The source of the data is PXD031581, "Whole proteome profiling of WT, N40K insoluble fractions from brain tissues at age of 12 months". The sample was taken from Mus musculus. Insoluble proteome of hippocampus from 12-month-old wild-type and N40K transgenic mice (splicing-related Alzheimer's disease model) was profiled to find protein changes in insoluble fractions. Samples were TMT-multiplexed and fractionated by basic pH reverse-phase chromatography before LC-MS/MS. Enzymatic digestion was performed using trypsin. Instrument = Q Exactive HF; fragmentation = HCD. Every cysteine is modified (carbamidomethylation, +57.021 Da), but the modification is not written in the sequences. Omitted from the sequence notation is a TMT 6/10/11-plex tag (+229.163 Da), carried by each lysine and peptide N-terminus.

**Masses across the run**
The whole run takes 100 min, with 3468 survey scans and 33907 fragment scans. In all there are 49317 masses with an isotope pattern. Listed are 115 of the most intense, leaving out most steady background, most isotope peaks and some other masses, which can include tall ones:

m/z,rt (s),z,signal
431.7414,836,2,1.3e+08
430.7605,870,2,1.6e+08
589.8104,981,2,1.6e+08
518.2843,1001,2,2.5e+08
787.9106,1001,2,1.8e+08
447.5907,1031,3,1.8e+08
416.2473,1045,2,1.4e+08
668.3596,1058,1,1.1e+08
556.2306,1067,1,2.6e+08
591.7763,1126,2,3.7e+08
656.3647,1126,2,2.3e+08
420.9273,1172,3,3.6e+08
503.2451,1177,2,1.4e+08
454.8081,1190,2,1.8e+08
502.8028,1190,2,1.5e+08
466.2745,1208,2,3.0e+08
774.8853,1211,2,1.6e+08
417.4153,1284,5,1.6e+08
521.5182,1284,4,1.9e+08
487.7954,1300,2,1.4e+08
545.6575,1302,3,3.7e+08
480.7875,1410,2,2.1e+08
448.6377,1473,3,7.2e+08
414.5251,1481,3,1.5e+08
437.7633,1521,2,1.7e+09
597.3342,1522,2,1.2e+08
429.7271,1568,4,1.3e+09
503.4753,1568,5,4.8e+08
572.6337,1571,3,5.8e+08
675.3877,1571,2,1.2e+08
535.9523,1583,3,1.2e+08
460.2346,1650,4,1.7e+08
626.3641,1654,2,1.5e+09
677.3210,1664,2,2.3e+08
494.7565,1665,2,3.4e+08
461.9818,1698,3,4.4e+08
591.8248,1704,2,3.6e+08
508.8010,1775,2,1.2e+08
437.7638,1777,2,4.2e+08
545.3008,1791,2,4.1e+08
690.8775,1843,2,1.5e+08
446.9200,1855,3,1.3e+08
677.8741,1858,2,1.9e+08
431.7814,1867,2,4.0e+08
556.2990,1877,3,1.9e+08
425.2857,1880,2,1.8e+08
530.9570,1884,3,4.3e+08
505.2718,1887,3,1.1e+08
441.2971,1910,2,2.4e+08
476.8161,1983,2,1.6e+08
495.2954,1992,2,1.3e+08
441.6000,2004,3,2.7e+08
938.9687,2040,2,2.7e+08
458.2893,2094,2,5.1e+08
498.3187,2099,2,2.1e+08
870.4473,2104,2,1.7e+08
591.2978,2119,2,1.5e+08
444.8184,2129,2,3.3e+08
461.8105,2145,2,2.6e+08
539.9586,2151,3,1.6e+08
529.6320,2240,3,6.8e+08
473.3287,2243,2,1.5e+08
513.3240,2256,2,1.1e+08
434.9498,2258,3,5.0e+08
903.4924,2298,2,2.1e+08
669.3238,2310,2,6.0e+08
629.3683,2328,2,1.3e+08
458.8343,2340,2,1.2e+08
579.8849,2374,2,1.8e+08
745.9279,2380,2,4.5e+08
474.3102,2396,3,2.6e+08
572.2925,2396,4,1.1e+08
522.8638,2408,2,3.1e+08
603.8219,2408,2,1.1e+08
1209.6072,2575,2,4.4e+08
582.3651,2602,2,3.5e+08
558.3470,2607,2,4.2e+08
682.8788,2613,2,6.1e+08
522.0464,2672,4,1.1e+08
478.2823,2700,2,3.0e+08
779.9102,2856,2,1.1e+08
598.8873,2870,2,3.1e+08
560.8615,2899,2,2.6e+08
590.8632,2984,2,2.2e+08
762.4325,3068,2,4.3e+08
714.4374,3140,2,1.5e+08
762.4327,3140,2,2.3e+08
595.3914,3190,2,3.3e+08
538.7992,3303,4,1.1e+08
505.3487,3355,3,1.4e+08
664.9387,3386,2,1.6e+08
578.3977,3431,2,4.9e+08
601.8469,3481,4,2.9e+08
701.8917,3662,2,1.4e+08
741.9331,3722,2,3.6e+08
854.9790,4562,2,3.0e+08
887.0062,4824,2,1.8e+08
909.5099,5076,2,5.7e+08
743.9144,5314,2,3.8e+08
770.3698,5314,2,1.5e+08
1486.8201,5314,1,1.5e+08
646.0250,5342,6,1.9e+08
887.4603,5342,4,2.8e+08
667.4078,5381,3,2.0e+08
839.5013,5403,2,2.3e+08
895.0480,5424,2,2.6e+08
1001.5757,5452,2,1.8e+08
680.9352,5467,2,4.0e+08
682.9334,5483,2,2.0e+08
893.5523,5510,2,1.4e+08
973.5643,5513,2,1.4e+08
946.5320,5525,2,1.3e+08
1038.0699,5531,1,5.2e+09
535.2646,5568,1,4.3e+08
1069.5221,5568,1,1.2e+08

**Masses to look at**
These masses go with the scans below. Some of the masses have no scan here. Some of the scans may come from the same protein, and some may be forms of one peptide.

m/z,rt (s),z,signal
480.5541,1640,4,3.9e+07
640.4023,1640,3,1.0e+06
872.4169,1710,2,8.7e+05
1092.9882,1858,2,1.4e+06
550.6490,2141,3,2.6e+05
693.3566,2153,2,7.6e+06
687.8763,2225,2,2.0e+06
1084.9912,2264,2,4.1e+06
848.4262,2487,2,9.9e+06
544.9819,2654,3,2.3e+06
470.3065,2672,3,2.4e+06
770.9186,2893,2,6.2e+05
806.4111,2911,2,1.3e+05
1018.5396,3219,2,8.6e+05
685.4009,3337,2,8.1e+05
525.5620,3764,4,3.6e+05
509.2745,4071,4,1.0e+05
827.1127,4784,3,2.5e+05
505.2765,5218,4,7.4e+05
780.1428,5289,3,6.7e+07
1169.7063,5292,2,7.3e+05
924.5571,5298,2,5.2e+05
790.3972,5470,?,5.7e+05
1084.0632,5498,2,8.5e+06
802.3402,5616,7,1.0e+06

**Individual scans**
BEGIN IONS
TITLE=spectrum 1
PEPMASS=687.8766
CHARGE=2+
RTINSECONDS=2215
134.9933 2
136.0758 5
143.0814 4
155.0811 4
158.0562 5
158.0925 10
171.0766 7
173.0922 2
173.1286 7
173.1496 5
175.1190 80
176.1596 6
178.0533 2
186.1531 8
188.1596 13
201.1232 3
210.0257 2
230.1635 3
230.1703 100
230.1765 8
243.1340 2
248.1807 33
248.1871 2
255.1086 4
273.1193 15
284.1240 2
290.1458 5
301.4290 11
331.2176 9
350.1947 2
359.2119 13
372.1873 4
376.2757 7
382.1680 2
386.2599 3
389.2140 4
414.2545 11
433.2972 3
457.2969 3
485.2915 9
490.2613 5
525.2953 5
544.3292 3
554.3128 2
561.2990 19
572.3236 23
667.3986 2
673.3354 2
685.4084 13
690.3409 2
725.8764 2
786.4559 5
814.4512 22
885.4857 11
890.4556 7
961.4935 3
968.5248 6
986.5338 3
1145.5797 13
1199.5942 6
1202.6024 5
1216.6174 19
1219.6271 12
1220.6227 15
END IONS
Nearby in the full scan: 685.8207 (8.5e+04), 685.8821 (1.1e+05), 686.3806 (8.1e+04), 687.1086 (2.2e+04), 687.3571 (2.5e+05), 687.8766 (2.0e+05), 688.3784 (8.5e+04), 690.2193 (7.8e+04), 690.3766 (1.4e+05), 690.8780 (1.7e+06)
Leading candidate: PSASLEATVDR, probability 0.99
From: Small ribosomal subunit protein mS31 (Mrps31, Q61733)
Ion assignments: 175.1190 [y1]; 290.1458 [y2]; 389.2140 [y3]; 490.2613 [y4]; 561.2990 [y5]; 690.3409 [y6]; 890.4556 [y8]; 961.4935 [y9]; 414.2545 [b2]; 485.2915 [b3]; 572.3236 [b4]; 685.4084 [b5]; 814.4512 [b6]; 885.4857 [b7]; 986.5338 [b8]; 158.0925 [y1-NH3]; 273.1193 [y2-NH3]; 372.1873 [y3-NH3]; 554.3128 [b4-H2O]; 667.3986 [b5-H2O]; 968.5248 [b8-H2O]; 386.2599 [a2]; 457.2969 [a3]; 544.3292 [a4]; 786.4559 [a6]; 155.0811 [AT-H2O internal]; 173.0922 [AT internal]; 173.1286 [SL-CO internal]; 201.1232 [SL internal]; 243.1340 [LE internal]; 230.1703 [whole tag]

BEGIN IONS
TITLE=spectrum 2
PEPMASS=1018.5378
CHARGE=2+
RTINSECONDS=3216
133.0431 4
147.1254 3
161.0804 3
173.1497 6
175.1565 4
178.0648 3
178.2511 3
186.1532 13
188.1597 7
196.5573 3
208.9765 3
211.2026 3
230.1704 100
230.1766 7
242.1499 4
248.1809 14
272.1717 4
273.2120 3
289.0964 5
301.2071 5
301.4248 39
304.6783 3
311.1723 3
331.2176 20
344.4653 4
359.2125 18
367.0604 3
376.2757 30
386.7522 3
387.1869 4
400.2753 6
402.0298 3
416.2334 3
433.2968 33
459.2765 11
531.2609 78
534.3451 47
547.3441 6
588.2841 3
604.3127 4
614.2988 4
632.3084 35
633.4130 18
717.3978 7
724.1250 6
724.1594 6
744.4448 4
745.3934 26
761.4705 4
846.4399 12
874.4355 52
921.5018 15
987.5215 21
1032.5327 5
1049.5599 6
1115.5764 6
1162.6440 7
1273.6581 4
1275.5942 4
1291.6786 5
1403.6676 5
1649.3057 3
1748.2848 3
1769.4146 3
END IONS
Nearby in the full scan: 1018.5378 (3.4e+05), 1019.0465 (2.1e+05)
Leading candidate: EGDTIELQCQVTGK, probability 0.99
From: MAM domain-containing glycosylphosphatidylinositol anchor protein 2 (Mdga2, P60755)
Ion assignments: 376.2757 [y1]; 433.2968 [y2]; 534.3451 [y3]; 633.4130 [y4]; 761.4705 [y5]; 921.5018 [y6]; 1049.5599 [y7]; 1162.6440 [y8]; 1291.6786 [y9]; 359.2125 [b1]; 416.2334 [b2]; 531.2609 [b3]; 632.3084 [b4]; 745.3934 [b5]; 874.4355 [b6]; 987.5215 [b7]; 1115.5764 [b8]; 1403.6676 [b10]; 744.4448 [y5-NH3]; 1032.5327 [y7-NH3]; 614.2988 [b4-H2O]; 331.2176 [a1]; 604.3127 [a4]; 717.3978 [a5]; 846.4399 [a6]; 242.1499 [LQ internal]; 289.0964 [QC internal]; 387.1869 [GDTI internal]; 133.0431 [imm. C(cam)]; 230.1704 [whole tag]

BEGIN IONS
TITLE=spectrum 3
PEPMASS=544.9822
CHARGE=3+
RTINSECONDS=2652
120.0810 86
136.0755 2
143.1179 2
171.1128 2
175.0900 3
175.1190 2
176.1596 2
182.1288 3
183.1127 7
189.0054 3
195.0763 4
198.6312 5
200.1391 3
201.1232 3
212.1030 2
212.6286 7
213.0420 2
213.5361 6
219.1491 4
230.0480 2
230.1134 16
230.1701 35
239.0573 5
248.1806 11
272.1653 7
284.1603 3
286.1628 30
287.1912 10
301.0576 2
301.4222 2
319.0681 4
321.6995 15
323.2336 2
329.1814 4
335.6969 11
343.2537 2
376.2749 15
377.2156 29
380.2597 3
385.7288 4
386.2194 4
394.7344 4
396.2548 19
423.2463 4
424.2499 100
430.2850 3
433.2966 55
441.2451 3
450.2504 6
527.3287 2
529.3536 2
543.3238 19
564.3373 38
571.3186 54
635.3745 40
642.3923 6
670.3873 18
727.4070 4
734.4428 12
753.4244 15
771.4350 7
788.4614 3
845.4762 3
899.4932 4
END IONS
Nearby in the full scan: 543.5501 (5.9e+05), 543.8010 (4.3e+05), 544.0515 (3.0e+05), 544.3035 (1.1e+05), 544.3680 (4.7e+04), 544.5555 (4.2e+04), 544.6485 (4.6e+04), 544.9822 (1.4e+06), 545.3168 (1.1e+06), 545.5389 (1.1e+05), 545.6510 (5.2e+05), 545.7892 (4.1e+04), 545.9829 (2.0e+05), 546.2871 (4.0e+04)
Leading candidate: GHFVTQVAMGK, probability 0.99
From: E3 ubiquitin-protein ligase MYCBP2 (Mycbp2, Q7TPH6)
Ion assignments: 376.2749 [y1]; 433.2966 [y2]; 564.3373 [y3]; 635.3745 [y4]; 734.4428 [y5]; 287.1912 [b1]; 424.2499 [b2]; 212.6286 [b2 2+]; 571.3186 [b3]; 286.1628 [b3 2+]; 670.3873 [b4]; 335.6969 [b4 2+]; 771.4350 [b5]; 386.2194 [b5 2+]; 899.4932 [b6]; 450.2504 [b6 2+]; 845.4762 [y6-NH3]; 753.4244 [b5-H2O]; 377.2156 [b5-H2O 2+]; 441.2451 [b6-H2O 2+]; 396.2548 [a2]; 543.3238 [a3]; 642.3923 [a4]; 143.1179 [VA-CO internal]; 171.1128 [VA internal]; 183.1127 [VT-H2O internal]; 201.1232 [VT internal]; 212.1030 [TQ-H2O internal]; 230.1134 [TQ internal]; 329.1814 [VTQ internal]; 120.0810 [imm. F]; 230.1701 [whole tag]

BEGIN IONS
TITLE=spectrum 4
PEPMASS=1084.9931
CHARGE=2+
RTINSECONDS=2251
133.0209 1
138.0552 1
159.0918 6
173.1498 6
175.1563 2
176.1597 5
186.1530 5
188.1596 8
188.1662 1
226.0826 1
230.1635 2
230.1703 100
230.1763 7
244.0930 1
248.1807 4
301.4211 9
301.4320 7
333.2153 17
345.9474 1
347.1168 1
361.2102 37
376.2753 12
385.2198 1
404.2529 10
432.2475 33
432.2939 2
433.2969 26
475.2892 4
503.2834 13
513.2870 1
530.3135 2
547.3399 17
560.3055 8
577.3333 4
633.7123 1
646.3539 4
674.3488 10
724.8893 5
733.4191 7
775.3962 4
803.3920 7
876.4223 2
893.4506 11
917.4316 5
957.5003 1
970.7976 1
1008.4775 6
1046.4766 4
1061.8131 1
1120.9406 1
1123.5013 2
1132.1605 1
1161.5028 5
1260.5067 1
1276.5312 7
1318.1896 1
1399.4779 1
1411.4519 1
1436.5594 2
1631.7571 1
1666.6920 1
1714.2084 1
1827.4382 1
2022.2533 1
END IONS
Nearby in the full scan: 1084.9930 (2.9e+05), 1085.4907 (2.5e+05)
Leading candidate: MAAGNENEDDCWNGK, probability 0.99
From: Glypican-4 (Gpc4, P51655)
Ion assignments: 376.2753 [y1]; 433.2969 [y2]; 547.3399 [y3]; 733.4191 [y4]; 893.4506 [y5]; 1008.4775 [y6]; 1123.5013 [y7]; 1666.6920 [y12]; 361.2102 [b1]; 432.2475 [b2]; 503.2834 [b3]; 560.3055 [b4]; 674.3488 [b5]; 803.3920 [b6]; 917.4316 [b7]; 1046.4766 [b8]; 1161.5028 [b9]; 1276.5312 [b10]; 1436.5594 [b11]; 530.3135 [y3-NH3]; 876.4223 [y5-NH3]; 333.2153 [a1]; 404.2529 [a2]; 475.2892 [a3]; 646.3539 [a5]; 775.3962 [a6]; 226.0826 [NE-H2O internal]; 244.0930 [NE internal]; 347.1168 [CW internal]; 159.0918 [imm. W]; 230.1703 [whole tag]

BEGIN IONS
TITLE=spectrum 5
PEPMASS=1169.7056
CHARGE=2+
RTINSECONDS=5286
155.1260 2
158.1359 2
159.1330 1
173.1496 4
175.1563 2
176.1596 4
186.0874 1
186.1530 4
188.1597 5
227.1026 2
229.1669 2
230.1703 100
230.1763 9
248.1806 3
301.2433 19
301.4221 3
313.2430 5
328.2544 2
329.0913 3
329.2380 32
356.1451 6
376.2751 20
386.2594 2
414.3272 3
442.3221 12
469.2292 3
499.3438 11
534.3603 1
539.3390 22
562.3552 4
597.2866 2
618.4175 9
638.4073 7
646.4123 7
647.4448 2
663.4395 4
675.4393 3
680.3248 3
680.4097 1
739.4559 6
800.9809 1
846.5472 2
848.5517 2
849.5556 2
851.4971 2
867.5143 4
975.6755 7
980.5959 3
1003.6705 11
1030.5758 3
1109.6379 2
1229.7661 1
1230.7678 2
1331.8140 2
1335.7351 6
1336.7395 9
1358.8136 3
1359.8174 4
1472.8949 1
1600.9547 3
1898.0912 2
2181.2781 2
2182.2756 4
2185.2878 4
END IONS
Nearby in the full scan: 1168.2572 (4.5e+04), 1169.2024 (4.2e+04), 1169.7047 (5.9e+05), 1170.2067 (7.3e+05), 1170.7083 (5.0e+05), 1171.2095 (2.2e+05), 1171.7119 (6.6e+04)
Leading candidate: VIGFKPEEIQTVYK, probability 0.99
From: Unconventional myosin-Id (Myo1d, Q5SYD0)
Ion assignments: 376.2751 [y1]; 539.3390 [y2]; 638.4073 [y3]; 739.4559 [y4]; 867.5143 [y5]; 980.5959 [y6]; 1109.6379 [y7]; 1335.7351 [y9]; 329.2380 [b1]; 442.3221 [b2]; 499.3438 [b3]; 646.4123 [b4]; 1003.6705 [b5]; 1229.7661 [b7]; 1358.8136 [b8]; 301.2433 [a1]; 414.3272 [a2]; 618.4175 [a4]; 975.6755 [a5]; 227.1026 [PE internal]; 356.1451 [PEE internal]; 469.2292 [PEEI internal]; 562.3552 [GFK internal]; 597.2866 [PEEIQ internal]; 675.4393 [IGFK internal]; 230.1703 [whole tag]; 1230.7678 [b7 isotope]; 1336.7395 [y9 isotope]; 1359.8174 [b8 isotope]

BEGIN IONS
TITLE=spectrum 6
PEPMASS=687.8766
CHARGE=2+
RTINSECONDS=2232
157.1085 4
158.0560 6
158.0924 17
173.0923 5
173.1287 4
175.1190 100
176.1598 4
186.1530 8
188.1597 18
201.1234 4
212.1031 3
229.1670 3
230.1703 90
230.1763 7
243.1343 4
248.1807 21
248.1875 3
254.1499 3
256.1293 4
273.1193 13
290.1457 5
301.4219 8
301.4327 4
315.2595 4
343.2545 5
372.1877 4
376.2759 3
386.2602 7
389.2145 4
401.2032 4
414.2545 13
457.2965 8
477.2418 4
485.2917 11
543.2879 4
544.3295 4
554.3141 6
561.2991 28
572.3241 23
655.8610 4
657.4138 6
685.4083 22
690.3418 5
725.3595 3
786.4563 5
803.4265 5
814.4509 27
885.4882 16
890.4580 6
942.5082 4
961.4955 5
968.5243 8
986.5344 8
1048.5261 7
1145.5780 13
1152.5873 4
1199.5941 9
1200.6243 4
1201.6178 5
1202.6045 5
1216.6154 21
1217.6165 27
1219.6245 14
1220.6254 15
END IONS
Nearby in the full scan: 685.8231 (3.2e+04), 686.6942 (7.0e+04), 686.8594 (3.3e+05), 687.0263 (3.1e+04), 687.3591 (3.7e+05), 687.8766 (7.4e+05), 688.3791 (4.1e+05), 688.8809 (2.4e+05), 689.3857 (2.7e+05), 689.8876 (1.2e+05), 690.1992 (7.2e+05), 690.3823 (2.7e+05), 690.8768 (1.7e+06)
The same precursor as scan 1 and at about the same time. The peaks in common include scan 1's b8, y1, y2, y3, y5, y6, y8 and y9.
Leading candidate: PSASLEATVDR, probability 0.99
From: Small ribosomal subunit protein mS31 (Mrps31, Q61733)
Ion assignments: 175.1190 [y1]; 290.1457 [y2]; 389.2145 [y3]; 561.2991 [y5]; 690.3418 [y6]; 803.4265 [y7]; 890.4580 [y8]; 961.4955 [y9]; 1048.5261 [y10]; 414.2545 [b2]; 485.2917 [b3]; 572.3241 [b4]; 685.4083 [b5]; 814.4509 [b6]; 885.4882 [b7]; 986.5344 [b8]; 1200.6243 [b10]; 157.1085 [y1-H2O]; 158.0924 [y1-NH3]; 273.1193 [y2-NH3]; 372.1877 [y3-NH3]; 543.2879 [y5-H2O]; 554.3141 [b4-H2O]; 968.5243 [b8-H2O]; 386.2602 [a2]; 457.2965 [a3]; 544.3295 [a4]; 657.4138 [a5]; 786.4563 [a6]; 173.0923 [AT internal]; 173.1287 [SL-CO internal]; 201.1234 [SL internal]; 243.1343 [LE internal]; 401.2032 [ASLE internal]; 230.1703 [whole tag]; 1201.6178 [b10 isotope]

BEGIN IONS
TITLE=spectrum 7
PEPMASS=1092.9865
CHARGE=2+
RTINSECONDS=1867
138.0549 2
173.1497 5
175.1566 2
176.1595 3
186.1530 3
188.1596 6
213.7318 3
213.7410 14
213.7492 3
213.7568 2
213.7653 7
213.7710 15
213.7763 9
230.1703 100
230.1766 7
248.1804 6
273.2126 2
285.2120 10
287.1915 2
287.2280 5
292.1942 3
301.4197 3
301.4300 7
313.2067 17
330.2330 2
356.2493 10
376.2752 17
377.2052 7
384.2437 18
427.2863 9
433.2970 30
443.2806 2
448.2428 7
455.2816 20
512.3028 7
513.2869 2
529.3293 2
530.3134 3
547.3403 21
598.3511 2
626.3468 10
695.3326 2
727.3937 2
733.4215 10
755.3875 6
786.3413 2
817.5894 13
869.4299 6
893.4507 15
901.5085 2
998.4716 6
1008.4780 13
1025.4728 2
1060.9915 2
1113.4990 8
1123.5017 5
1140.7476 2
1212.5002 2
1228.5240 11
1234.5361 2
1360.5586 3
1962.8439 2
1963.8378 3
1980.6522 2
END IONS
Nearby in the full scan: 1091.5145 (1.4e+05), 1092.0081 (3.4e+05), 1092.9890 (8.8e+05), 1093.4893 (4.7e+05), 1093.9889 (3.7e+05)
Against scan 4, the neutral mass is about 15.99 Da heavier. Recurring here: that scan's y1, y2, y3, y4, y5, y6 and y7. Moved by the same mass: scan 4's b1 to 377.2052, b2 to 448.2428.
Leading candidate: M[Oxidation]AAGNENEDDCWNGK, probability 0.99
From: Glypican-4 (Gpc4, P51655)
Ion assignments: 376.2752 [y1]; 433.2970 [y2]; 547.3403 [y3]; 733.4215 [y4]; 893.4507 [y5]; 1008.4780 [y6]; 1123.5017 [y7]; 377.2052 [b1]; 448.2428 [b2]; 529.3293 [y3-H2O]; 530.3134 [y3-NH3]; 1234.5361 [y8-H2O]; 384.2437 [b2-CH4SO]; 455.2816 [b3-CH4SO]; 512.3028 [b4-CH4SO]; 626.3468 [b5-CH4SO]; 755.3875 [b6-CH4SO]; 869.4299 [b7-CH4SO]; 998.4716 [b8-CH4SO]; 1113.4990 [b9-CH4SO]; 1228.5240 [b10-CH4SO]; 1060.9915 [parent-CH4SO 2+]; 230.1703 [whole tag]

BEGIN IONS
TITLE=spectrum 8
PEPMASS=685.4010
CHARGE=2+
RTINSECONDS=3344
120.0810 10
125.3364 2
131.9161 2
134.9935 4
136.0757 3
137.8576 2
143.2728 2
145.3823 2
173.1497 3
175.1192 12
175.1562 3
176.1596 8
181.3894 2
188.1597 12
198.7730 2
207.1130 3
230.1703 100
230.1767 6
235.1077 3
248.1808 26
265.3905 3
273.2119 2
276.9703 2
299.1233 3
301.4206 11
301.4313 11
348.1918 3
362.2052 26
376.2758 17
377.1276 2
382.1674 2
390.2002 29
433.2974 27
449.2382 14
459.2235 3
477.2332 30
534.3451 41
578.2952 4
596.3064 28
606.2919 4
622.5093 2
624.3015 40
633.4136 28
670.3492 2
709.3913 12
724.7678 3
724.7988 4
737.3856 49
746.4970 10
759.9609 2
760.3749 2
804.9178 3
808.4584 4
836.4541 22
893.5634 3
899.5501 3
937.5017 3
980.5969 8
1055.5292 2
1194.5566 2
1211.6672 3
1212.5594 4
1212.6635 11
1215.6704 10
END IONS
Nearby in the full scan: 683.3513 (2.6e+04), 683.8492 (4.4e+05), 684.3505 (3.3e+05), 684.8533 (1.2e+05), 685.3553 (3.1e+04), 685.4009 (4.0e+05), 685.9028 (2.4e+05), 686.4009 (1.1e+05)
Leading candidate: CSFLVTGK, probability 0.99
From: MAM domain-containing glycosylphosphatidylinositol anchor protein 2 (Mdga2, P60755)
Ion assignments: 376.2758 [y1]; 433.2974 [y2]; 534.3451 [y3]; 633.4136 [y4]; 746.4970 [y5]; 893.5634 [y6]; 980.5969 [y7]; 390.2002 [b1]; 477.2332 [b2]; 624.3015 [b3]; 737.3856 [b4]; 836.4541 [b5]; 937.5017 [b6]; 459.2235 [b2-H2O]; 606.2919 [b3-H2O]; 362.2052 [a1]; 449.2382 [a2]; 596.3064 [a3]; 709.3913 [a4]; 808.4584 [a5]; 207.1130 [SF-CO internal]; 235.1077 [SF internal]; 348.1918 [SFL internal]; 120.0810 [imm. F]; 230.1703 [whole tag]

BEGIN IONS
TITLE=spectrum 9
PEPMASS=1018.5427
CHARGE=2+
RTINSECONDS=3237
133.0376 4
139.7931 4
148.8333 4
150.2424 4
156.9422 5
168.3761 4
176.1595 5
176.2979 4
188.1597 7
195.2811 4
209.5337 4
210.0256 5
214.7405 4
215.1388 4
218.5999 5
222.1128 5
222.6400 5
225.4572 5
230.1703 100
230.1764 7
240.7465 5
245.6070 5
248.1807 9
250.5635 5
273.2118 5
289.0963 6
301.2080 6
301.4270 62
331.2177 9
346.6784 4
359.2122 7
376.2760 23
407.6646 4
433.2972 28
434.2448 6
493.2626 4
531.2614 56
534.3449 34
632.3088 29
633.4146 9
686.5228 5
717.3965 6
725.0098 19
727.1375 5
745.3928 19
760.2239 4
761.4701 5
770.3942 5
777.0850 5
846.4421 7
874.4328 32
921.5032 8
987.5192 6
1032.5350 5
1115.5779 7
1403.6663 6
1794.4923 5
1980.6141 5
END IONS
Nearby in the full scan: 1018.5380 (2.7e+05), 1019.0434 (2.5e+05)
Same precursor as scan 2 and at about the same time. Shared peaks include scan 2's b8, b10, y1, y2, y3, y4, y5 and y6.
Leading candidate: EGDTIELQCQVTGK, probability 0.99
From: MAM domain-containing glycosylphosphatidylinositol anchor protein 2 (Mdga2, P60755)
Ion assignments: 376.2760 [y1]; 433.2972 [y2]; 534.3449 [y3]; 633.4146 [y4]; 761.4701 [y5]; 921.5032 [y6]; 359.2122 [b1]; 531.2614 [b3]; 632.3088 [b4]; 745.3928 [b5]; 874.4328 [b6]; 987.5192 [b7]; 1115.5779 [b8]; 1403.6663 [b10]; 1032.5350 [y7-NH3]; 331.2177 [a1]; 717.3965 [a5]; 846.4421 [a6]; 215.1388 [TI internal]; 289.0963 [QC internal]; 230.1703 [whole tag]

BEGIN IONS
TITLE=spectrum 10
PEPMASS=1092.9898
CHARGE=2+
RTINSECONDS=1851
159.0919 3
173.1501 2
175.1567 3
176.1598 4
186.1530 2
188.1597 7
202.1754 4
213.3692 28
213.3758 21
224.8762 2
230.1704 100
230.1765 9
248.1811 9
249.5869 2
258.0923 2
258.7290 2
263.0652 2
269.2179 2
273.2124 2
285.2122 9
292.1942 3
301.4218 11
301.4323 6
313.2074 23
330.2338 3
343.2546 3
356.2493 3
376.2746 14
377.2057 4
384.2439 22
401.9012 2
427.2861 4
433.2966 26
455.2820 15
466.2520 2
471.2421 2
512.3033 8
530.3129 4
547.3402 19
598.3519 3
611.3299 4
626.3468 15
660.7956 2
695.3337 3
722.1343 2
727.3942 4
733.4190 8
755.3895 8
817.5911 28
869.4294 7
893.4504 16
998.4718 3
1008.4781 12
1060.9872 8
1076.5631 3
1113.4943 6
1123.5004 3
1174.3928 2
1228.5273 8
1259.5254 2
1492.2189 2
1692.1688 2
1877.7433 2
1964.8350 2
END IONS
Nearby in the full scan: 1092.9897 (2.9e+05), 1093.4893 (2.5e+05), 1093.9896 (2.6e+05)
The same precursor as scan 7 and at about the same time. Recurring here: scan 7's b1, y1, y2, y3, y4, y5, y6 and y7.
Leading candidate: M[Oxidation]AAGNENEDDCWNGK, probability 0.99
From: Glypican-4 (Gpc4, P51655)
Ion assignments: 376.2746 [y1]; 433.2966 [y2]; 547.3402 [y3]; 733.4190 [y4]; 893.4504 [y5]; 1008.4781 [y6]; 1123.5004 [y7]; 377.2057 [b1]; 530.3129 [y3-NH3]; 384.2439 [b2-CH4SO]; 455.2820 [b3-CH4SO]; 512.3033 [b4-CH4SO]; 626.3468 [b5-CH4SO]; 755.3895 [b6-CH4SO]; 869.4294 [b7-CH4SO]; 998.4718 [b8-CH4SO]; 1113.4943 [b9-CH4SO]; 1228.5273 [b10-CH4SO]; 1060.9872 [parent-CH4SO 2+]; 159.0919 [imm. W]; 230.1704 [whole tag]

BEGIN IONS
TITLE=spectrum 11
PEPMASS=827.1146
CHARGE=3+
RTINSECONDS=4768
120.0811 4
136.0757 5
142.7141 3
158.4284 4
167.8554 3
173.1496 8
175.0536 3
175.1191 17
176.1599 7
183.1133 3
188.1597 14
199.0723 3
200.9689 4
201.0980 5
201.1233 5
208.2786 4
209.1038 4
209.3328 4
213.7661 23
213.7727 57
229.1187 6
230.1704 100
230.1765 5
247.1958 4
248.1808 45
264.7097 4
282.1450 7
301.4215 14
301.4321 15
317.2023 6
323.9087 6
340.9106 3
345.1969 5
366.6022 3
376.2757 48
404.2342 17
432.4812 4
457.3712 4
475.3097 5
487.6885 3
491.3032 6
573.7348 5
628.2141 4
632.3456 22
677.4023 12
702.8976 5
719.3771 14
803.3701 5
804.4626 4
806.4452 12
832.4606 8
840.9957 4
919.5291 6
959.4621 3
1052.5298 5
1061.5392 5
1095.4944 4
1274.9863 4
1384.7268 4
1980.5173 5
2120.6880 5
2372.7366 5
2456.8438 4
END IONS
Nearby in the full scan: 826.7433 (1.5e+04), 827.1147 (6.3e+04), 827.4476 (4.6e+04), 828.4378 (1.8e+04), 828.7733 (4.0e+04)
Leading candidate: SSVESLQN[Deamidated]RVTELESVDK, probability 0.80; alternatively SSVESLQ[Deamidated]NRVTELESVDK, probability 0.10
From: TNF receptor-associated factor 3 (Traf3, Q60803)
Ion assignments under the best match: 376.2757 [y1]; 491.3032 [y2]; 677.4023 [y4]; 806.4452 [y5]; 919.5291 [y6]; 702.8976 [y10 2+]; 317.2023 [b1]; 404.2342 [b2]; 632.3456 [b4]; 719.3771 [b5]; 832.4606 [b6]; 1052.5298 [b17 2+]; 475.3097 [a3]; 804.4626 [a6]; 230.1704 [whole tag]

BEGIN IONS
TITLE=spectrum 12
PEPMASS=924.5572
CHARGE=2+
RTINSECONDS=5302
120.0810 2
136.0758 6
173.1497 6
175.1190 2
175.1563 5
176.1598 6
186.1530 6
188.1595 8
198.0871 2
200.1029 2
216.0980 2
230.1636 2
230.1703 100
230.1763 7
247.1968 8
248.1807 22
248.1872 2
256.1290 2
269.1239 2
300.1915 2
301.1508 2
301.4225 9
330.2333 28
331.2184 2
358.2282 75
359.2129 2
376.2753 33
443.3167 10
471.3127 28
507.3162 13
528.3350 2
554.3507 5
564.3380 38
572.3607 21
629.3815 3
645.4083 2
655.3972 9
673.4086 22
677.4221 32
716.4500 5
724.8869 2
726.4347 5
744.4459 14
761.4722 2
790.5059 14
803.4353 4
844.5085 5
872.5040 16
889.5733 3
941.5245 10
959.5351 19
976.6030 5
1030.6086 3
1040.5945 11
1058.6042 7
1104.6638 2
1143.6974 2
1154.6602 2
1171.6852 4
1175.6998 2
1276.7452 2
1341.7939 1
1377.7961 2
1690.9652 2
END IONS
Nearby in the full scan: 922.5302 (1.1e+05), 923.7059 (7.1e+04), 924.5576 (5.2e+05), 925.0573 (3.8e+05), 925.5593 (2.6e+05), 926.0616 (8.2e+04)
Leading candidate: QITTAQSVILGMK, probability 0.99
From: NACHT and WD repeat domain-containing protein 2 (Nwd2, Q6P5U7)
Ion assignments: 376.2753 [y1]; 507.3162 [y2]; 564.3380 [y3]; 677.4221 [y4]; 790.5059 [y5]; 889.5733 [y6]; 976.6030 [y7]; 1104.6638 [y8]; 1175.6998 [y9]; 1276.7452 [y10]; 1377.7961 [y11]; 358.2282 [b1]; 471.3127 [b2]; 572.3607 [b3]; 673.4086 [b4]; 744.4459 [b5]; 872.5040 [b6]; 959.5351 [b7]; 1058.6042 [b8]; 1171.6852 [b9]; 1341.7939 [b11]; 554.3507 [b3-H2O]; 655.3972 [b4-H2O]; 726.4347 [b5-H2O]; 941.5245 [b7-H2O]; 1040.5945 [b8-H2O]; 1154.6602 [b9-NH3]; 330.2333 [a1]; 443.3167 [a2]; 645.4083 [a4]; 716.4500 [a5]; 844.5085 [a6]; 1030.6086 [a8]; 1143.6974 [a9]; 198.0871 [QS-H2O internal]; 200.1029 [AQ internal]; 216.0980 [QS internal]; 300.1915 [SVI internal]; 301.1508 [TAQ internal]; 230.1703 [whole tag]

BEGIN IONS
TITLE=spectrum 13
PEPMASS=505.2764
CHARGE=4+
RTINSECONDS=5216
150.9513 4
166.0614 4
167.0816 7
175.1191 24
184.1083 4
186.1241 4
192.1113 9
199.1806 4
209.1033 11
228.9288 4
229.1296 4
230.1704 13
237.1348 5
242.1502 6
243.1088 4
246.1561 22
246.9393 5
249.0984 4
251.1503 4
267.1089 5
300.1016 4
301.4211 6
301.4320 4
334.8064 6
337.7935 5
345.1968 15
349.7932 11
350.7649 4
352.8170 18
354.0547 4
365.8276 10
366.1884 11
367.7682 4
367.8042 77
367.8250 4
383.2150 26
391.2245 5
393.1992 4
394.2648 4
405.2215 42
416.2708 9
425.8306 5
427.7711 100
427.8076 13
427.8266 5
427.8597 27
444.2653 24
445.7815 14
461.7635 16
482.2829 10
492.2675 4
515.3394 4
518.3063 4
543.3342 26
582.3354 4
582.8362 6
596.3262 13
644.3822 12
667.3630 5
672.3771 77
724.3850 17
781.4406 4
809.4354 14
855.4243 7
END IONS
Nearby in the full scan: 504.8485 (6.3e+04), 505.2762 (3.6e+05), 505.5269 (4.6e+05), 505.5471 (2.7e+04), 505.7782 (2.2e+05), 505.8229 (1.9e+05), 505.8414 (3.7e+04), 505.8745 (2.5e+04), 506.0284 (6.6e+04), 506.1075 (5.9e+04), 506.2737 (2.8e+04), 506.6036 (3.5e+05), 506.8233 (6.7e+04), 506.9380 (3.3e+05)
Leading candidate: DVVEHLLQMGANVHAR, probability 0.99
From: Poly [ADP-ribose] polymerase tankyrase-1 (Tnks, Q6PFX9)
Ion assignments: 175.1191 [y1]; 246.1561 [y2]; 383.2150 [y3]; 192.1113 [y3 2+]; 482.2829 [y4]; 596.3262 [y5]; 667.3630 [y6]; 724.3850 [y7]; 855.4243 [y8]; 345.1968 [b1]; 444.2653 [b2]; 543.3342 [b3]; 672.3771 [b4]; 809.4354 [b5]; 405.2215 [b5 2+]; 461.7635 [b6 2+]; 518.3063 [b7 2+]; 582.3354 [b8 2+]; 229.1296 [y2-NH3]; 416.2708 [a2]; 515.3394 [a3]; 644.3822 [a4]; 781.4406 [a5]; 209.1033 [HA internal]; 237.1348 [VH internal]; 242.1502 [LQ internal]; 243.1088 [GAN internal]; 249.0984 [EH-H2O internal]; 251.1503 [HL internal]; 267.1089 [EH internal]; 230.1704 [whole tag]; 582.8362 [b8 2+ isotope]

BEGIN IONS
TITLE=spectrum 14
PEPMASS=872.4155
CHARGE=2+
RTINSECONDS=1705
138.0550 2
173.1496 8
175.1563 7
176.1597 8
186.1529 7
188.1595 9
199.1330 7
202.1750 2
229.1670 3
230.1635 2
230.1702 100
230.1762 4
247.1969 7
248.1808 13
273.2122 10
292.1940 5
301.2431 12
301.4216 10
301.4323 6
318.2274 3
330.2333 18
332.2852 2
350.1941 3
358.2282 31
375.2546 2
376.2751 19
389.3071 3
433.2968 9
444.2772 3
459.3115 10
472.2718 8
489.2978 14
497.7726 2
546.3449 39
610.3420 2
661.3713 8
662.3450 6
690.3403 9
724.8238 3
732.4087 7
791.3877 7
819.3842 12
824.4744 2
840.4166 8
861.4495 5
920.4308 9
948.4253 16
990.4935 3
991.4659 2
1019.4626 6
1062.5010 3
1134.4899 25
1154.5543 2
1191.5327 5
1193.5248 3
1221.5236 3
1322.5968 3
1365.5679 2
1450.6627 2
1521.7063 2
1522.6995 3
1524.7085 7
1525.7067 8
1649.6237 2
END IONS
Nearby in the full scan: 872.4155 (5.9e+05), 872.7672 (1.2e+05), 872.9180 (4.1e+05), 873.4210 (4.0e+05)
Leading candidate: QNW[Dioxidation]EEADSM[Oxidation]K, probability 0.90
From: TNF receptor-associated factor 3 (Traf3, Q60803)
Ion assignments: 376.2751 [y1]; 610.3420 [y3]; 358.2282 [b1]; 472.2718 [b2]; 690.3403 [b3]; 819.3842 [b4]; 948.4253 [b5]; 1019.4626 [b6]; 1134.4899 [b7]; 1221.5236 [b8]; 459.3115 [y2-CH4SO]; 546.3449 [y3-CH4SO]; 661.3713 [y4-CH4SO]; 732.4087 [y5-CH4SO]; 861.4495 [y6-CH4SO]; 990.4935 [y7-CH4SO]; 1322.5968 [y9-CH4SO]; 330.2333 [a1]; 444.2772 [a2]; 662.3450 [a3]; 791.3877 [a4]; 920.4308 [a5]; 991.4659 [a6]; 1193.5248 [a8]; 840.4166 [parent-CH4SO 2+]; 230.1702 [whole tag]

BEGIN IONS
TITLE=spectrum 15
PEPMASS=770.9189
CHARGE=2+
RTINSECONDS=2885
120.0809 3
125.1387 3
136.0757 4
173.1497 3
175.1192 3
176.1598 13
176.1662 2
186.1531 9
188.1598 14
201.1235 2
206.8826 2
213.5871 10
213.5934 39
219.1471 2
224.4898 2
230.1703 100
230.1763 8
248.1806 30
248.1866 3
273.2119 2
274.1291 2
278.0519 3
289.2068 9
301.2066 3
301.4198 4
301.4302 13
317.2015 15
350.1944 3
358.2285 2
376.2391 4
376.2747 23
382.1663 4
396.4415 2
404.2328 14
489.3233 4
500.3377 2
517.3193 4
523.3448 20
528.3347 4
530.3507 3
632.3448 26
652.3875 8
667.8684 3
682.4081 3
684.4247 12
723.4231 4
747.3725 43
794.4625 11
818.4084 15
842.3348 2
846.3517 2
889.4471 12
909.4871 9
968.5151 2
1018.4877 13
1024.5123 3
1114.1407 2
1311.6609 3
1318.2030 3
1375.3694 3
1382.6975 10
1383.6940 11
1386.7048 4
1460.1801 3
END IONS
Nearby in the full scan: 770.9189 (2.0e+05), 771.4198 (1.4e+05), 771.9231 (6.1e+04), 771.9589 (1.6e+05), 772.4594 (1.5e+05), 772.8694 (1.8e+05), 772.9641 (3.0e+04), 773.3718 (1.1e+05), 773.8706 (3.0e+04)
Leading candidate: SSIN[Deamidated]DAAEFK, probability 0.99
From: Unconventional myosin-Id (Myo1d, Q5SYD0)
Ion assignments: 376.2747 [y1]; 523.3448 [y2]; 652.3875 [y3]; 723.4231 [y4]; 794.4625 [y5]; 909.4871 [y6]; 1024.5123 [y7]; 317.2015 [b1]; 404.2328 [b2]; 517.3193 [b3]; 632.3448 [b4]; 747.3725 [b5]; 818.4084 [b6]; 889.4471 [b7]; 1018.4877 [b8]; 289.2068 [a1]; 376.2391 [a2]; 489.3233 [a3]; 201.1235 [SI internal]; 120.0809 [imm. F]; 230.1703 [whole tag]

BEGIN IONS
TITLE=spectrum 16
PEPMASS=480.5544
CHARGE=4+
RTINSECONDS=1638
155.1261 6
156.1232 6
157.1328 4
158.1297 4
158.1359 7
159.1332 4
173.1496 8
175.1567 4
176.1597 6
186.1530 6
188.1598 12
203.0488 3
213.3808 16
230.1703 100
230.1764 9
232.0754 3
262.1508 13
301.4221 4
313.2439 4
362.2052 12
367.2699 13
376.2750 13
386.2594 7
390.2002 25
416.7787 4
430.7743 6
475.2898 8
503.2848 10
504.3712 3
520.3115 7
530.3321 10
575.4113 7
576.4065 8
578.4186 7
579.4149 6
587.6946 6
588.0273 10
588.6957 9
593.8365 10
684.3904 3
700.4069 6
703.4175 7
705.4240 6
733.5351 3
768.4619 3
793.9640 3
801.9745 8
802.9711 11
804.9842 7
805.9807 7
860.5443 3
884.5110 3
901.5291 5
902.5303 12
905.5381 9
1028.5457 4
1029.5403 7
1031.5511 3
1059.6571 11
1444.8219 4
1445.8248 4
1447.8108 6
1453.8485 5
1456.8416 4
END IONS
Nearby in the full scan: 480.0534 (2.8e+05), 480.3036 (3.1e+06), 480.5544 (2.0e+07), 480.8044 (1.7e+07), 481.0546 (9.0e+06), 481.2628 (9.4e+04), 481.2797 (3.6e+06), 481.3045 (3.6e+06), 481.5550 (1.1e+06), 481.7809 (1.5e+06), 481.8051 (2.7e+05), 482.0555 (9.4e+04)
Leading candidate: CIKPNDKK, probability 0.99
From: Unconventional myosin-Id (Myo1d, Q5SYD0) (or a close relative)
Ion assignments: 376.2750 [y1]; 733.5351 [y2]; 367.2699 [y2 2+]; 1059.6571 [y5]; 530.3321 [y5 2+]; 390.2002 [b1]; 503.2848 [b2]; 860.5443 [b3]; 430.7743 [b3 2+]; 593.8365 [b6 2+]; 362.2052 [a1]; 475.2898 [a2]; 684.3904 [KPND internal]; 230.1703 [whole tag]

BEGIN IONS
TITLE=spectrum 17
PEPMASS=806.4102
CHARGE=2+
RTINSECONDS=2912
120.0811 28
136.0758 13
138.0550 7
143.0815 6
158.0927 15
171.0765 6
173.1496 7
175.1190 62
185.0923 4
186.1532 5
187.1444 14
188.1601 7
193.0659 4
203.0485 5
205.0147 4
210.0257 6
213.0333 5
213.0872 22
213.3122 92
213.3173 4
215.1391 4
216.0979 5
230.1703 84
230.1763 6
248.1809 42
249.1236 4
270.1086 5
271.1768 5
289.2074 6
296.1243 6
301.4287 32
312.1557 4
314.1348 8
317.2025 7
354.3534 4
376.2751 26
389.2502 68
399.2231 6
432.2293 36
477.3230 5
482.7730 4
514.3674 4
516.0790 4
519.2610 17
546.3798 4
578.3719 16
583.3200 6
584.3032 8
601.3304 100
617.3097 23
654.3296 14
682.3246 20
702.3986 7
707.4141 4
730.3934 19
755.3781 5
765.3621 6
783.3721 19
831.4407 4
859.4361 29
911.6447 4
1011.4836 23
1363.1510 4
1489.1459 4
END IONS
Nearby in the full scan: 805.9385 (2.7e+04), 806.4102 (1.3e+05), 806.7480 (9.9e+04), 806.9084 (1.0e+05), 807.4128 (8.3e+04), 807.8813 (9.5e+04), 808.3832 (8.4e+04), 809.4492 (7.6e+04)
Leading candidate: SDSYTLDPDTLR, probability 0.99
From: E3 ubiquitin-protein ligase MYCBP2 (Mycbp2, Q7TPH6)
Ion assignments: 175.1190 [y1]; 389.2502 [y3]; 601.3304 [y5]; 317.2025 [b1]; 432.2293 [b2]; 519.2610 [b3]; 682.3246 [b4]; 783.3721 [b5]; 1011.4836 [b7]; 158.0927 [y1-NH3]; 271.1768 [y2-NH3]; 583.3200 [y5-H2O]; 584.3032 [y5-NH3]; 765.3621 [b5-H2O]; 289.2074 [a1]; 654.3296 [a4]; 755.3781 [a5]; 185.0923 [DP-CO internal]; 187.1444 [TL-CO internal]; 213.0872 [DP internal]; 215.1391 [TL internal]; 296.1243 [PDT-H2O internal]; 314.1348 [PDT internal]; 136.0758 [imm. Y]; 230.1703 [whole tag]

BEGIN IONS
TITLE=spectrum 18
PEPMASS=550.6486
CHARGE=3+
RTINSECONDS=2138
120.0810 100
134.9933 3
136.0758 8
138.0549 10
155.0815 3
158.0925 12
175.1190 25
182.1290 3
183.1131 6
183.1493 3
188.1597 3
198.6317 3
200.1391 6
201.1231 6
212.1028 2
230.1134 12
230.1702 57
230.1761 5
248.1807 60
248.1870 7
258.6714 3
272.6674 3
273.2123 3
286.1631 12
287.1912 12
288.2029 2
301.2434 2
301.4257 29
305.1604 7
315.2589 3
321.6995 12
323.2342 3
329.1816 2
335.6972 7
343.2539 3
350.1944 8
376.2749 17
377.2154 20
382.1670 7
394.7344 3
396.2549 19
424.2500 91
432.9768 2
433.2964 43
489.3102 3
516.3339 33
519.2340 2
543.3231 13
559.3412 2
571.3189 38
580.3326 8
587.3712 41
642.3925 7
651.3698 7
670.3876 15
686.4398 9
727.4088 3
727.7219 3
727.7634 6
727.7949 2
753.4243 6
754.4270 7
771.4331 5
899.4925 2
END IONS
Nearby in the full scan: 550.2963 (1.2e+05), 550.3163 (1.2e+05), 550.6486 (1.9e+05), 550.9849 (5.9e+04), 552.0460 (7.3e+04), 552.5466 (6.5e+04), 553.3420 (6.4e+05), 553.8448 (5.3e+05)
Leading candidate: GHFVTQVAM[Oxidation]GK picked at isotope +1, probability 0.99
From: E3 ubiquitin-protein ligase MYCBP2 (Mycbp2, Q7TPH6)
Ion assignments: 376.2749 [y1]; 433.2964 [y2]; 580.3326 [y3]; 651.3698 [y4]; 287.1912 [b1]; 424.2500 [b2]; 571.3189 [b3]; 286.1631 [b3 2+]; 670.3876 [b4]; 335.6972 [b4 2+]; 771.4331 [b5]; 899.4925 [b6]; 516.3339 [y3-CH4SO]; 587.3712 [y4-CH4SO]; 686.4398 [y5-CH4SO]; 753.4243 [b5-H2O]; 377.2154 [b5-H2O 2+]; 396.2549 [a2]; 543.3231 [a3]; 642.3925 [a4]; 183.1131 [VT-H2O internal]; 201.1231 [VT internal]; 212.1028 [TQ-H2O internal]; 230.1134 [TQ internal]; 329.1816 [VTQ internal]; 120.0810 [imm. F]; 230.1702 [whole tag]; 754.4270 [b5-H2O isotope]

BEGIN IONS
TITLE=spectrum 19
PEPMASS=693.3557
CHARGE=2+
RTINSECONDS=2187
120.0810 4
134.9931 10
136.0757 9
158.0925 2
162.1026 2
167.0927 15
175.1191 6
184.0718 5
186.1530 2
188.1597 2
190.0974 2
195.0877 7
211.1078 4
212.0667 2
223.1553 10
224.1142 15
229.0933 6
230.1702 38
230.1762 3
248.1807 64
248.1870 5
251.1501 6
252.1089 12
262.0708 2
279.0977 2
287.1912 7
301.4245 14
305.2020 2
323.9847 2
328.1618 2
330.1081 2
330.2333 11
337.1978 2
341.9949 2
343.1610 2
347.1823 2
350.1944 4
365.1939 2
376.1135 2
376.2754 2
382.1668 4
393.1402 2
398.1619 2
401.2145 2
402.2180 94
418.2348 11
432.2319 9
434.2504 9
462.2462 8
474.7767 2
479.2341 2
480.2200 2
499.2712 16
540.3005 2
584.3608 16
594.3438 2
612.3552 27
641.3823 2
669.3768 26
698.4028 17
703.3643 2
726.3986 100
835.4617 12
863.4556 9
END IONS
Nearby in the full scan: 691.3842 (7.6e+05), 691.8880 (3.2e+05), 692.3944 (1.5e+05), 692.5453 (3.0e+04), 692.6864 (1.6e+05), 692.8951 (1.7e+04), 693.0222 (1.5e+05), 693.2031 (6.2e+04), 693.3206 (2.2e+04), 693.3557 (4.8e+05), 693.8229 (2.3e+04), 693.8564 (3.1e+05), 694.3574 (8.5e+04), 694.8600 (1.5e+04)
Leading candidate: GDPIGGHINNY, probability 0.98
From: Unconventional myosin-Id (Myo1d, Q5SYD0)
Ion assignments: 287.1912 [b1]; 402.2180 [b2]; 499.2712 [b3]; 612.3552 [b4]; 669.3768 [b5]; 726.3986 [b6]; 863.4556 [b7]; 432.2319 [b7 2+]; 279.0977 [y2-NH3]; 393.1402 [y3-NH3]; 594.3438 [b4-H2O]; 584.3608 [a4]; 641.3823 [a5]; 698.4028 [a6]; 835.4617 [a7]; 167.0927 [GH-CO internal]; 195.0877 [GH internal]; 223.1553 [HI-CO internal]; 229.0933 [NN internal]; 251.1501 [HI internal]; 252.1089 [GGH internal]; 365.1939 [HIN internal]; 462.2462 [PIGGH internal]; 479.2341 [HINN internal]; 136.0757 [imm. Y]; 230.1702 [whole tag]

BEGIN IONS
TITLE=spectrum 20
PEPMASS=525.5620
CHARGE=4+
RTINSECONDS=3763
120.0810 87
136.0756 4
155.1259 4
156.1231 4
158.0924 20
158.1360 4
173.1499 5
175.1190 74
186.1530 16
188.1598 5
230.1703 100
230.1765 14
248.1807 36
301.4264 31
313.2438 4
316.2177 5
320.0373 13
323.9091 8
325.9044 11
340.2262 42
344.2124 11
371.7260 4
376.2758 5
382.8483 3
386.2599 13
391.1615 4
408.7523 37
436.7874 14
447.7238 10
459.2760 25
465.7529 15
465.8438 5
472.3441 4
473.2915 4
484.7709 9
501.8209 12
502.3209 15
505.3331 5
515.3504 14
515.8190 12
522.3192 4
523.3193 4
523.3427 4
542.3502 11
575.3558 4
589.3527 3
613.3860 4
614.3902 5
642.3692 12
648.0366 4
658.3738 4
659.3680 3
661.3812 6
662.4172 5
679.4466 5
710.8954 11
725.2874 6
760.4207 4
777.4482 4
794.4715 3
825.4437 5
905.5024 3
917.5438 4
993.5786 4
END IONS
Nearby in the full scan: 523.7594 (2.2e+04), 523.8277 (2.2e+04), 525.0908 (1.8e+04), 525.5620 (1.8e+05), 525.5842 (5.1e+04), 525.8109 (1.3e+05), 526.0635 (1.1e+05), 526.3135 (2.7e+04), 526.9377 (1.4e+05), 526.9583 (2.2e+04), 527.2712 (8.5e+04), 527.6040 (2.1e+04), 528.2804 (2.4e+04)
Leading candidate: NKDTLFQDFKR, probability 0.99
From: Unconventional myosin-Id (Myo1d, Q5SYD0)
Ion assignments: 175.1190 [y1]; 679.4466 [y3]; 340.2262 [y3 2+]; 794.4715 [y4]; 642.3692 [y8 2+]; 344.2124 [b1]; 408.7523 [b3 2+]; 917.5438 [b4]; 459.2760 [b4 2+]; 515.8190 [b5 2+]; 589.3527 [b6 2+]; 710.8954 [b8 2+]; 158.0924 [y1-NH3]; 515.3504 [y2-NH3]; 662.4172 [y3-NH3]; 777.4482 [y4-NH3]; 905.5024 [y5-NH3]; 316.2177 [a1]; 391.1615 [FQD internal]; 473.2915 [KD internal]; 505.3331 [FK internal]; 120.0810 [imm. F]; 230.1703 [whole tag]

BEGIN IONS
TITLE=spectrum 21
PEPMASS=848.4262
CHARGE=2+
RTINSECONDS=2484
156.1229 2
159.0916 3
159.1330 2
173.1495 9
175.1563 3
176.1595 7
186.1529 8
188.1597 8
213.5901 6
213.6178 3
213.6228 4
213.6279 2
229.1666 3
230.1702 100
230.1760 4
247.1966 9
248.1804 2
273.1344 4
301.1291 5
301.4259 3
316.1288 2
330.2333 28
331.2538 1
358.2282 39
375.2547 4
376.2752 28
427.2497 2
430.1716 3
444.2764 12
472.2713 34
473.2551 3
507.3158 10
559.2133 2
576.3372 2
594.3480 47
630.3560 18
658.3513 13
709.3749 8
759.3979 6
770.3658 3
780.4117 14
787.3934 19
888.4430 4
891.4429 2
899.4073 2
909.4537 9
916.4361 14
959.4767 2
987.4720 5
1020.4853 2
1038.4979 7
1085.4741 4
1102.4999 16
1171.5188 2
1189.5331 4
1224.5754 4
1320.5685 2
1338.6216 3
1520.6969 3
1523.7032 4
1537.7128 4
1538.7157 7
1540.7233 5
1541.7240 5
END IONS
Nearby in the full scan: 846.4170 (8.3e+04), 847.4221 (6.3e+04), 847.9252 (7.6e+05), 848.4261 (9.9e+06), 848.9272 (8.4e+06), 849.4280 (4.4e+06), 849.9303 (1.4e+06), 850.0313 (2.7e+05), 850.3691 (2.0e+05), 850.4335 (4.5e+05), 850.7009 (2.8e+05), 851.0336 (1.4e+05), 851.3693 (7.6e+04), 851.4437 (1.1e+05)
Compared with scan 14, the neutral mass is about 47.98 Da lighter. Recurring here: that scan's b1, b2 and y1.
Leading candidate: QNWEEADSMK, probability 0.99
From: TNF receptor-associated factor 3 (Traf3, Q60803)
Ion assignments: 376.2752 [y1]; 507.3158 [y2]; 594.3480 [y3]; 709.3749 [y4]; 780.4117 [y5]; 909.4537 [y6]; 1038.4979 [y7]; 1224.5754 [y8]; 1338.6216 [y9]; 358.2282 [b1]; 472.2713 [b2]; 658.3513 [b3]; 787.3934 [b4]; 916.4361 [b5]; 987.4720 [b6]; 1102.4999 [b7]; 1189.5331 [b8]; 1320.5685 [b9]; 576.3372 [y3-H2O]; 891.4429 [y6-H2O]; 1020.4853 [y7-H2O]; 770.3658 [b4-NH3]; 899.4073 [b5-NH3]; 1085.4741 [b7-NH3]; 1171.5188 [b8-H2O]; 330.2333 [a1]; 444.2764 [a2]; 630.3560 [a3]; 759.3979 [a4]; 888.4430 [a5]; 959.4767 [a6]; 273.1344 [NW-CO internal]; 301.1291 [NW internal]; 316.1288 [WE internal]; 430.1716 [NWE internal]; 559.2133 [NWEE internal]; 159.0916 [imm. W]; 230.1702 [whole tag]

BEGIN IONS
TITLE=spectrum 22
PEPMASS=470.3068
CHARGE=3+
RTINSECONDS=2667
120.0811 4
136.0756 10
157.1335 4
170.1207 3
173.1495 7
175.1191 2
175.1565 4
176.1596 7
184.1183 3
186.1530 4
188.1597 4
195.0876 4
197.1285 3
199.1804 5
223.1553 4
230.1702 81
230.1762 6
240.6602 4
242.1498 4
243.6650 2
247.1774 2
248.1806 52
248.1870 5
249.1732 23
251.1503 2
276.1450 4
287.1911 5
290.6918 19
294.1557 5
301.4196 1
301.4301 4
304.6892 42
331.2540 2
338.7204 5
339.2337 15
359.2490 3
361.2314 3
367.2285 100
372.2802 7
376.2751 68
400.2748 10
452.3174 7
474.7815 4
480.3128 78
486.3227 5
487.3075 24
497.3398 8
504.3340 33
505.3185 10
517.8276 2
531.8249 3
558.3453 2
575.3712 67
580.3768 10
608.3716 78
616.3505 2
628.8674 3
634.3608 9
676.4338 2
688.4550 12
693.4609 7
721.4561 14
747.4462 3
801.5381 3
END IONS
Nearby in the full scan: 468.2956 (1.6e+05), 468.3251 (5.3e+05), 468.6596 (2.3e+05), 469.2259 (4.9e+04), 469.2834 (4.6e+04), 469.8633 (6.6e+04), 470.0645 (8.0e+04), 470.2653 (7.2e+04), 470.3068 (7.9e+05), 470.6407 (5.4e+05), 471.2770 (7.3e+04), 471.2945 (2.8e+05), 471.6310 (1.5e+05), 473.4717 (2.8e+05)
Leading candidate: HLQLIAQK, probability 0.99
From: NACHT and WD repeat domain-containing protein 2 (Nwd2, Q6P5U7)
Ion assignments: 376.2751 [y1]; 504.3340 [y2]; 575.3712 [y3]; 688.4550 [y4]; 801.5381 [y5]; 367.2285 [b1]; 184.1183 [b1 2+]; 480.3128 [b2]; 240.6602 [b2 2+]; 608.3716 [b3]; 304.6892 [b3 2+]; 721.4561 [b4]; 361.2314 [b4 2+]; 359.2490 [y1-NH3]; 486.3227 [y2-H2O]; 487.3075 [y2-NH3]; 558.3453 [y3-NH3]; 339.2337 [a1]; 452.3174 [a2]; 580.3768 [a3]; 693.4609 [a4]; 242.1498 [LQ internal]; 230.1702 [whole tag]

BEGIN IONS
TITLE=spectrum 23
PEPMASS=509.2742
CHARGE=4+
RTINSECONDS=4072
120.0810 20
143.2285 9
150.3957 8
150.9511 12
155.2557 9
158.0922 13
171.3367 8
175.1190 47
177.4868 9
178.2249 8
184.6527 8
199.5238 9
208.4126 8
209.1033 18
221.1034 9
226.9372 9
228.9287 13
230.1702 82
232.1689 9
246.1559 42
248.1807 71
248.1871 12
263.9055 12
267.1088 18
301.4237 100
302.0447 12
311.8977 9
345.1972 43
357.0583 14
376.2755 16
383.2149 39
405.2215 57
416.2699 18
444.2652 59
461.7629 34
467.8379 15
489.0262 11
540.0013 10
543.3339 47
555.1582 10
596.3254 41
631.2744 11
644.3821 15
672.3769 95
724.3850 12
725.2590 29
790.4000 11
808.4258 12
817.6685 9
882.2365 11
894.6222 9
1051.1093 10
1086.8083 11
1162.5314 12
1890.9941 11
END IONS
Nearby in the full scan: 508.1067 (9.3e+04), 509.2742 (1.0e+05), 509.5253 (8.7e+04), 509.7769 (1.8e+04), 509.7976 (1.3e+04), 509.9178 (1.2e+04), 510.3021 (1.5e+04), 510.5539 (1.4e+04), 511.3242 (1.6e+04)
Relative to scan 13, the neutral mass is about 15.99 Da heavier. Shared peaks include that scan's b4, b5 2+, b6 2+, y1, y2, y3, y5 and y7.
Leading candidate: DVVEHLLQM[Oxidation]GANVHAR, probability 0.99
From: Poly [ADP-ribose] polymerase tankyrase-1 (Tnks, Q6PFX9)
Ion assignments: 175.1190 [y1]; 246.1559 [y2]; 383.2149 [y3]; 596.3254 [y5]; 724.3850 [y7]; 345.1972 [b1]; 444.2652 [b2]; 543.3339 [b3]; 672.3769 [b4]; 405.2215 [b5 2+]; 461.7629 [b6 2+]; 158.0922 [y1-NH3]; 416.2699 [a2]; 644.3821 [a4]; 209.1033 [HA internal]; 267.1088 [EH internal]; 230.1702 [whole tag]

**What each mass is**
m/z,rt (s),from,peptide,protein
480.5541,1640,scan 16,CIKPNDKK,Myo1d (or a close relative)
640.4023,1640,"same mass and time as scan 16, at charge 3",CIKPNDKK,Myo1d (or a close relative)
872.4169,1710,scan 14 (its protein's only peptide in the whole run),QNW[Dioxidation]EEADSM[Oxidation]K,Traf3 (rests on one peptide)
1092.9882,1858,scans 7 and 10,M[Oxidation]AAGNENEDDCWNGK,Gpc4
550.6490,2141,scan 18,GHFVTQVAM[Oxidation]GK picked at isotope +1,Mycbp2
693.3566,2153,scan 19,GDPIGGHINNY,Myo1d
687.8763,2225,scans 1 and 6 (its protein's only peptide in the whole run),PSASLEATVDR,Mrps31 (rests on one peptide)
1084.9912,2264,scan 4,MAAGNENEDDCWNGK,Gpc4
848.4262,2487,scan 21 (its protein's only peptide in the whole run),QNWEEADSMK,Traf3 (rests on one peptide)
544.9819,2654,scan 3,GHFVTQVAMGK,Mycbp2
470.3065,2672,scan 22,HLQLIAQK,Nwd2
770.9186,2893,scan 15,SSIN[Deamidated]DAAEFK,Myo1d
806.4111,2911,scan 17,SDSYTLDPDTLR,Mycbp2
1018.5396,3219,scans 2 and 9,EGDTIELQCQVTGK,Mdga2
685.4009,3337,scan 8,CSFLVTGK,Mdga2
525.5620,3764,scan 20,NKDTLFQDFKR,Myo1d
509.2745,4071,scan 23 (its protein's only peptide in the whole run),DVVEHLLQM[Oxidation]GANVHAR,Tnks (rests on one peptide)
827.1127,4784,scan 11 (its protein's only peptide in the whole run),SSVESLQN[Deamidated]RVTELESVDK (uncertain),Traf3 (rests on one peptide)
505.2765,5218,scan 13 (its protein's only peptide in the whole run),DVVEHLLQMGANVHAR,Tnks (rests on one peptide)
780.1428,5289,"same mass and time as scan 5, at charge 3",VIGFKPEEIQTVYK,Myo1d
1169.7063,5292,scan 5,VIGFKPEEIQTVYK,Myo1d
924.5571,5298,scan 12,QITTAQSVILGMK,Nwd2
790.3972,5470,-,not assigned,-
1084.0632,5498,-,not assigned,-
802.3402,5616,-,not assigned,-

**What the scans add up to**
- Scans 2, 8 and 9: 2 peptides of MAM domain-containing glycosylphosphatidylinositol anchor protein 2 (Mdga2, P60755). These scans cover residues 457-470 and 622-629 of its 949 residues.
- Scans 3, 17 and 18: 2 peptides of E3 ubiquitin-protein ligase MYCBP2 (Mycbp2, Q7TPH6). These scans cover residues 680-690 and 2943-2954 of its 4749 residues.
- Scans 5, 15, 16, 19 and 20: 5 peptides of Unconventional myosin-Id (Myo1d, Q5SYD0). These scans cover residues 174-184, 239-248, 256-269, 523-533 and 589-596 of its 1006 residues. 1 of the peptides could also come from a close relative.
- Scans 11, 14 and 21: 2 peptides of TNF receptor-associated factor 3 (Traf3, Q60803). These scans cover residues 341-368 of its 567 residues.
- Scans 12 and 22: 2 peptides of NACHT and WD repeat domain-containing protein 2 (Nwd2, Q6P5U7). These scans cover residues 736-743 and 1004-1016 of its 1742 residues.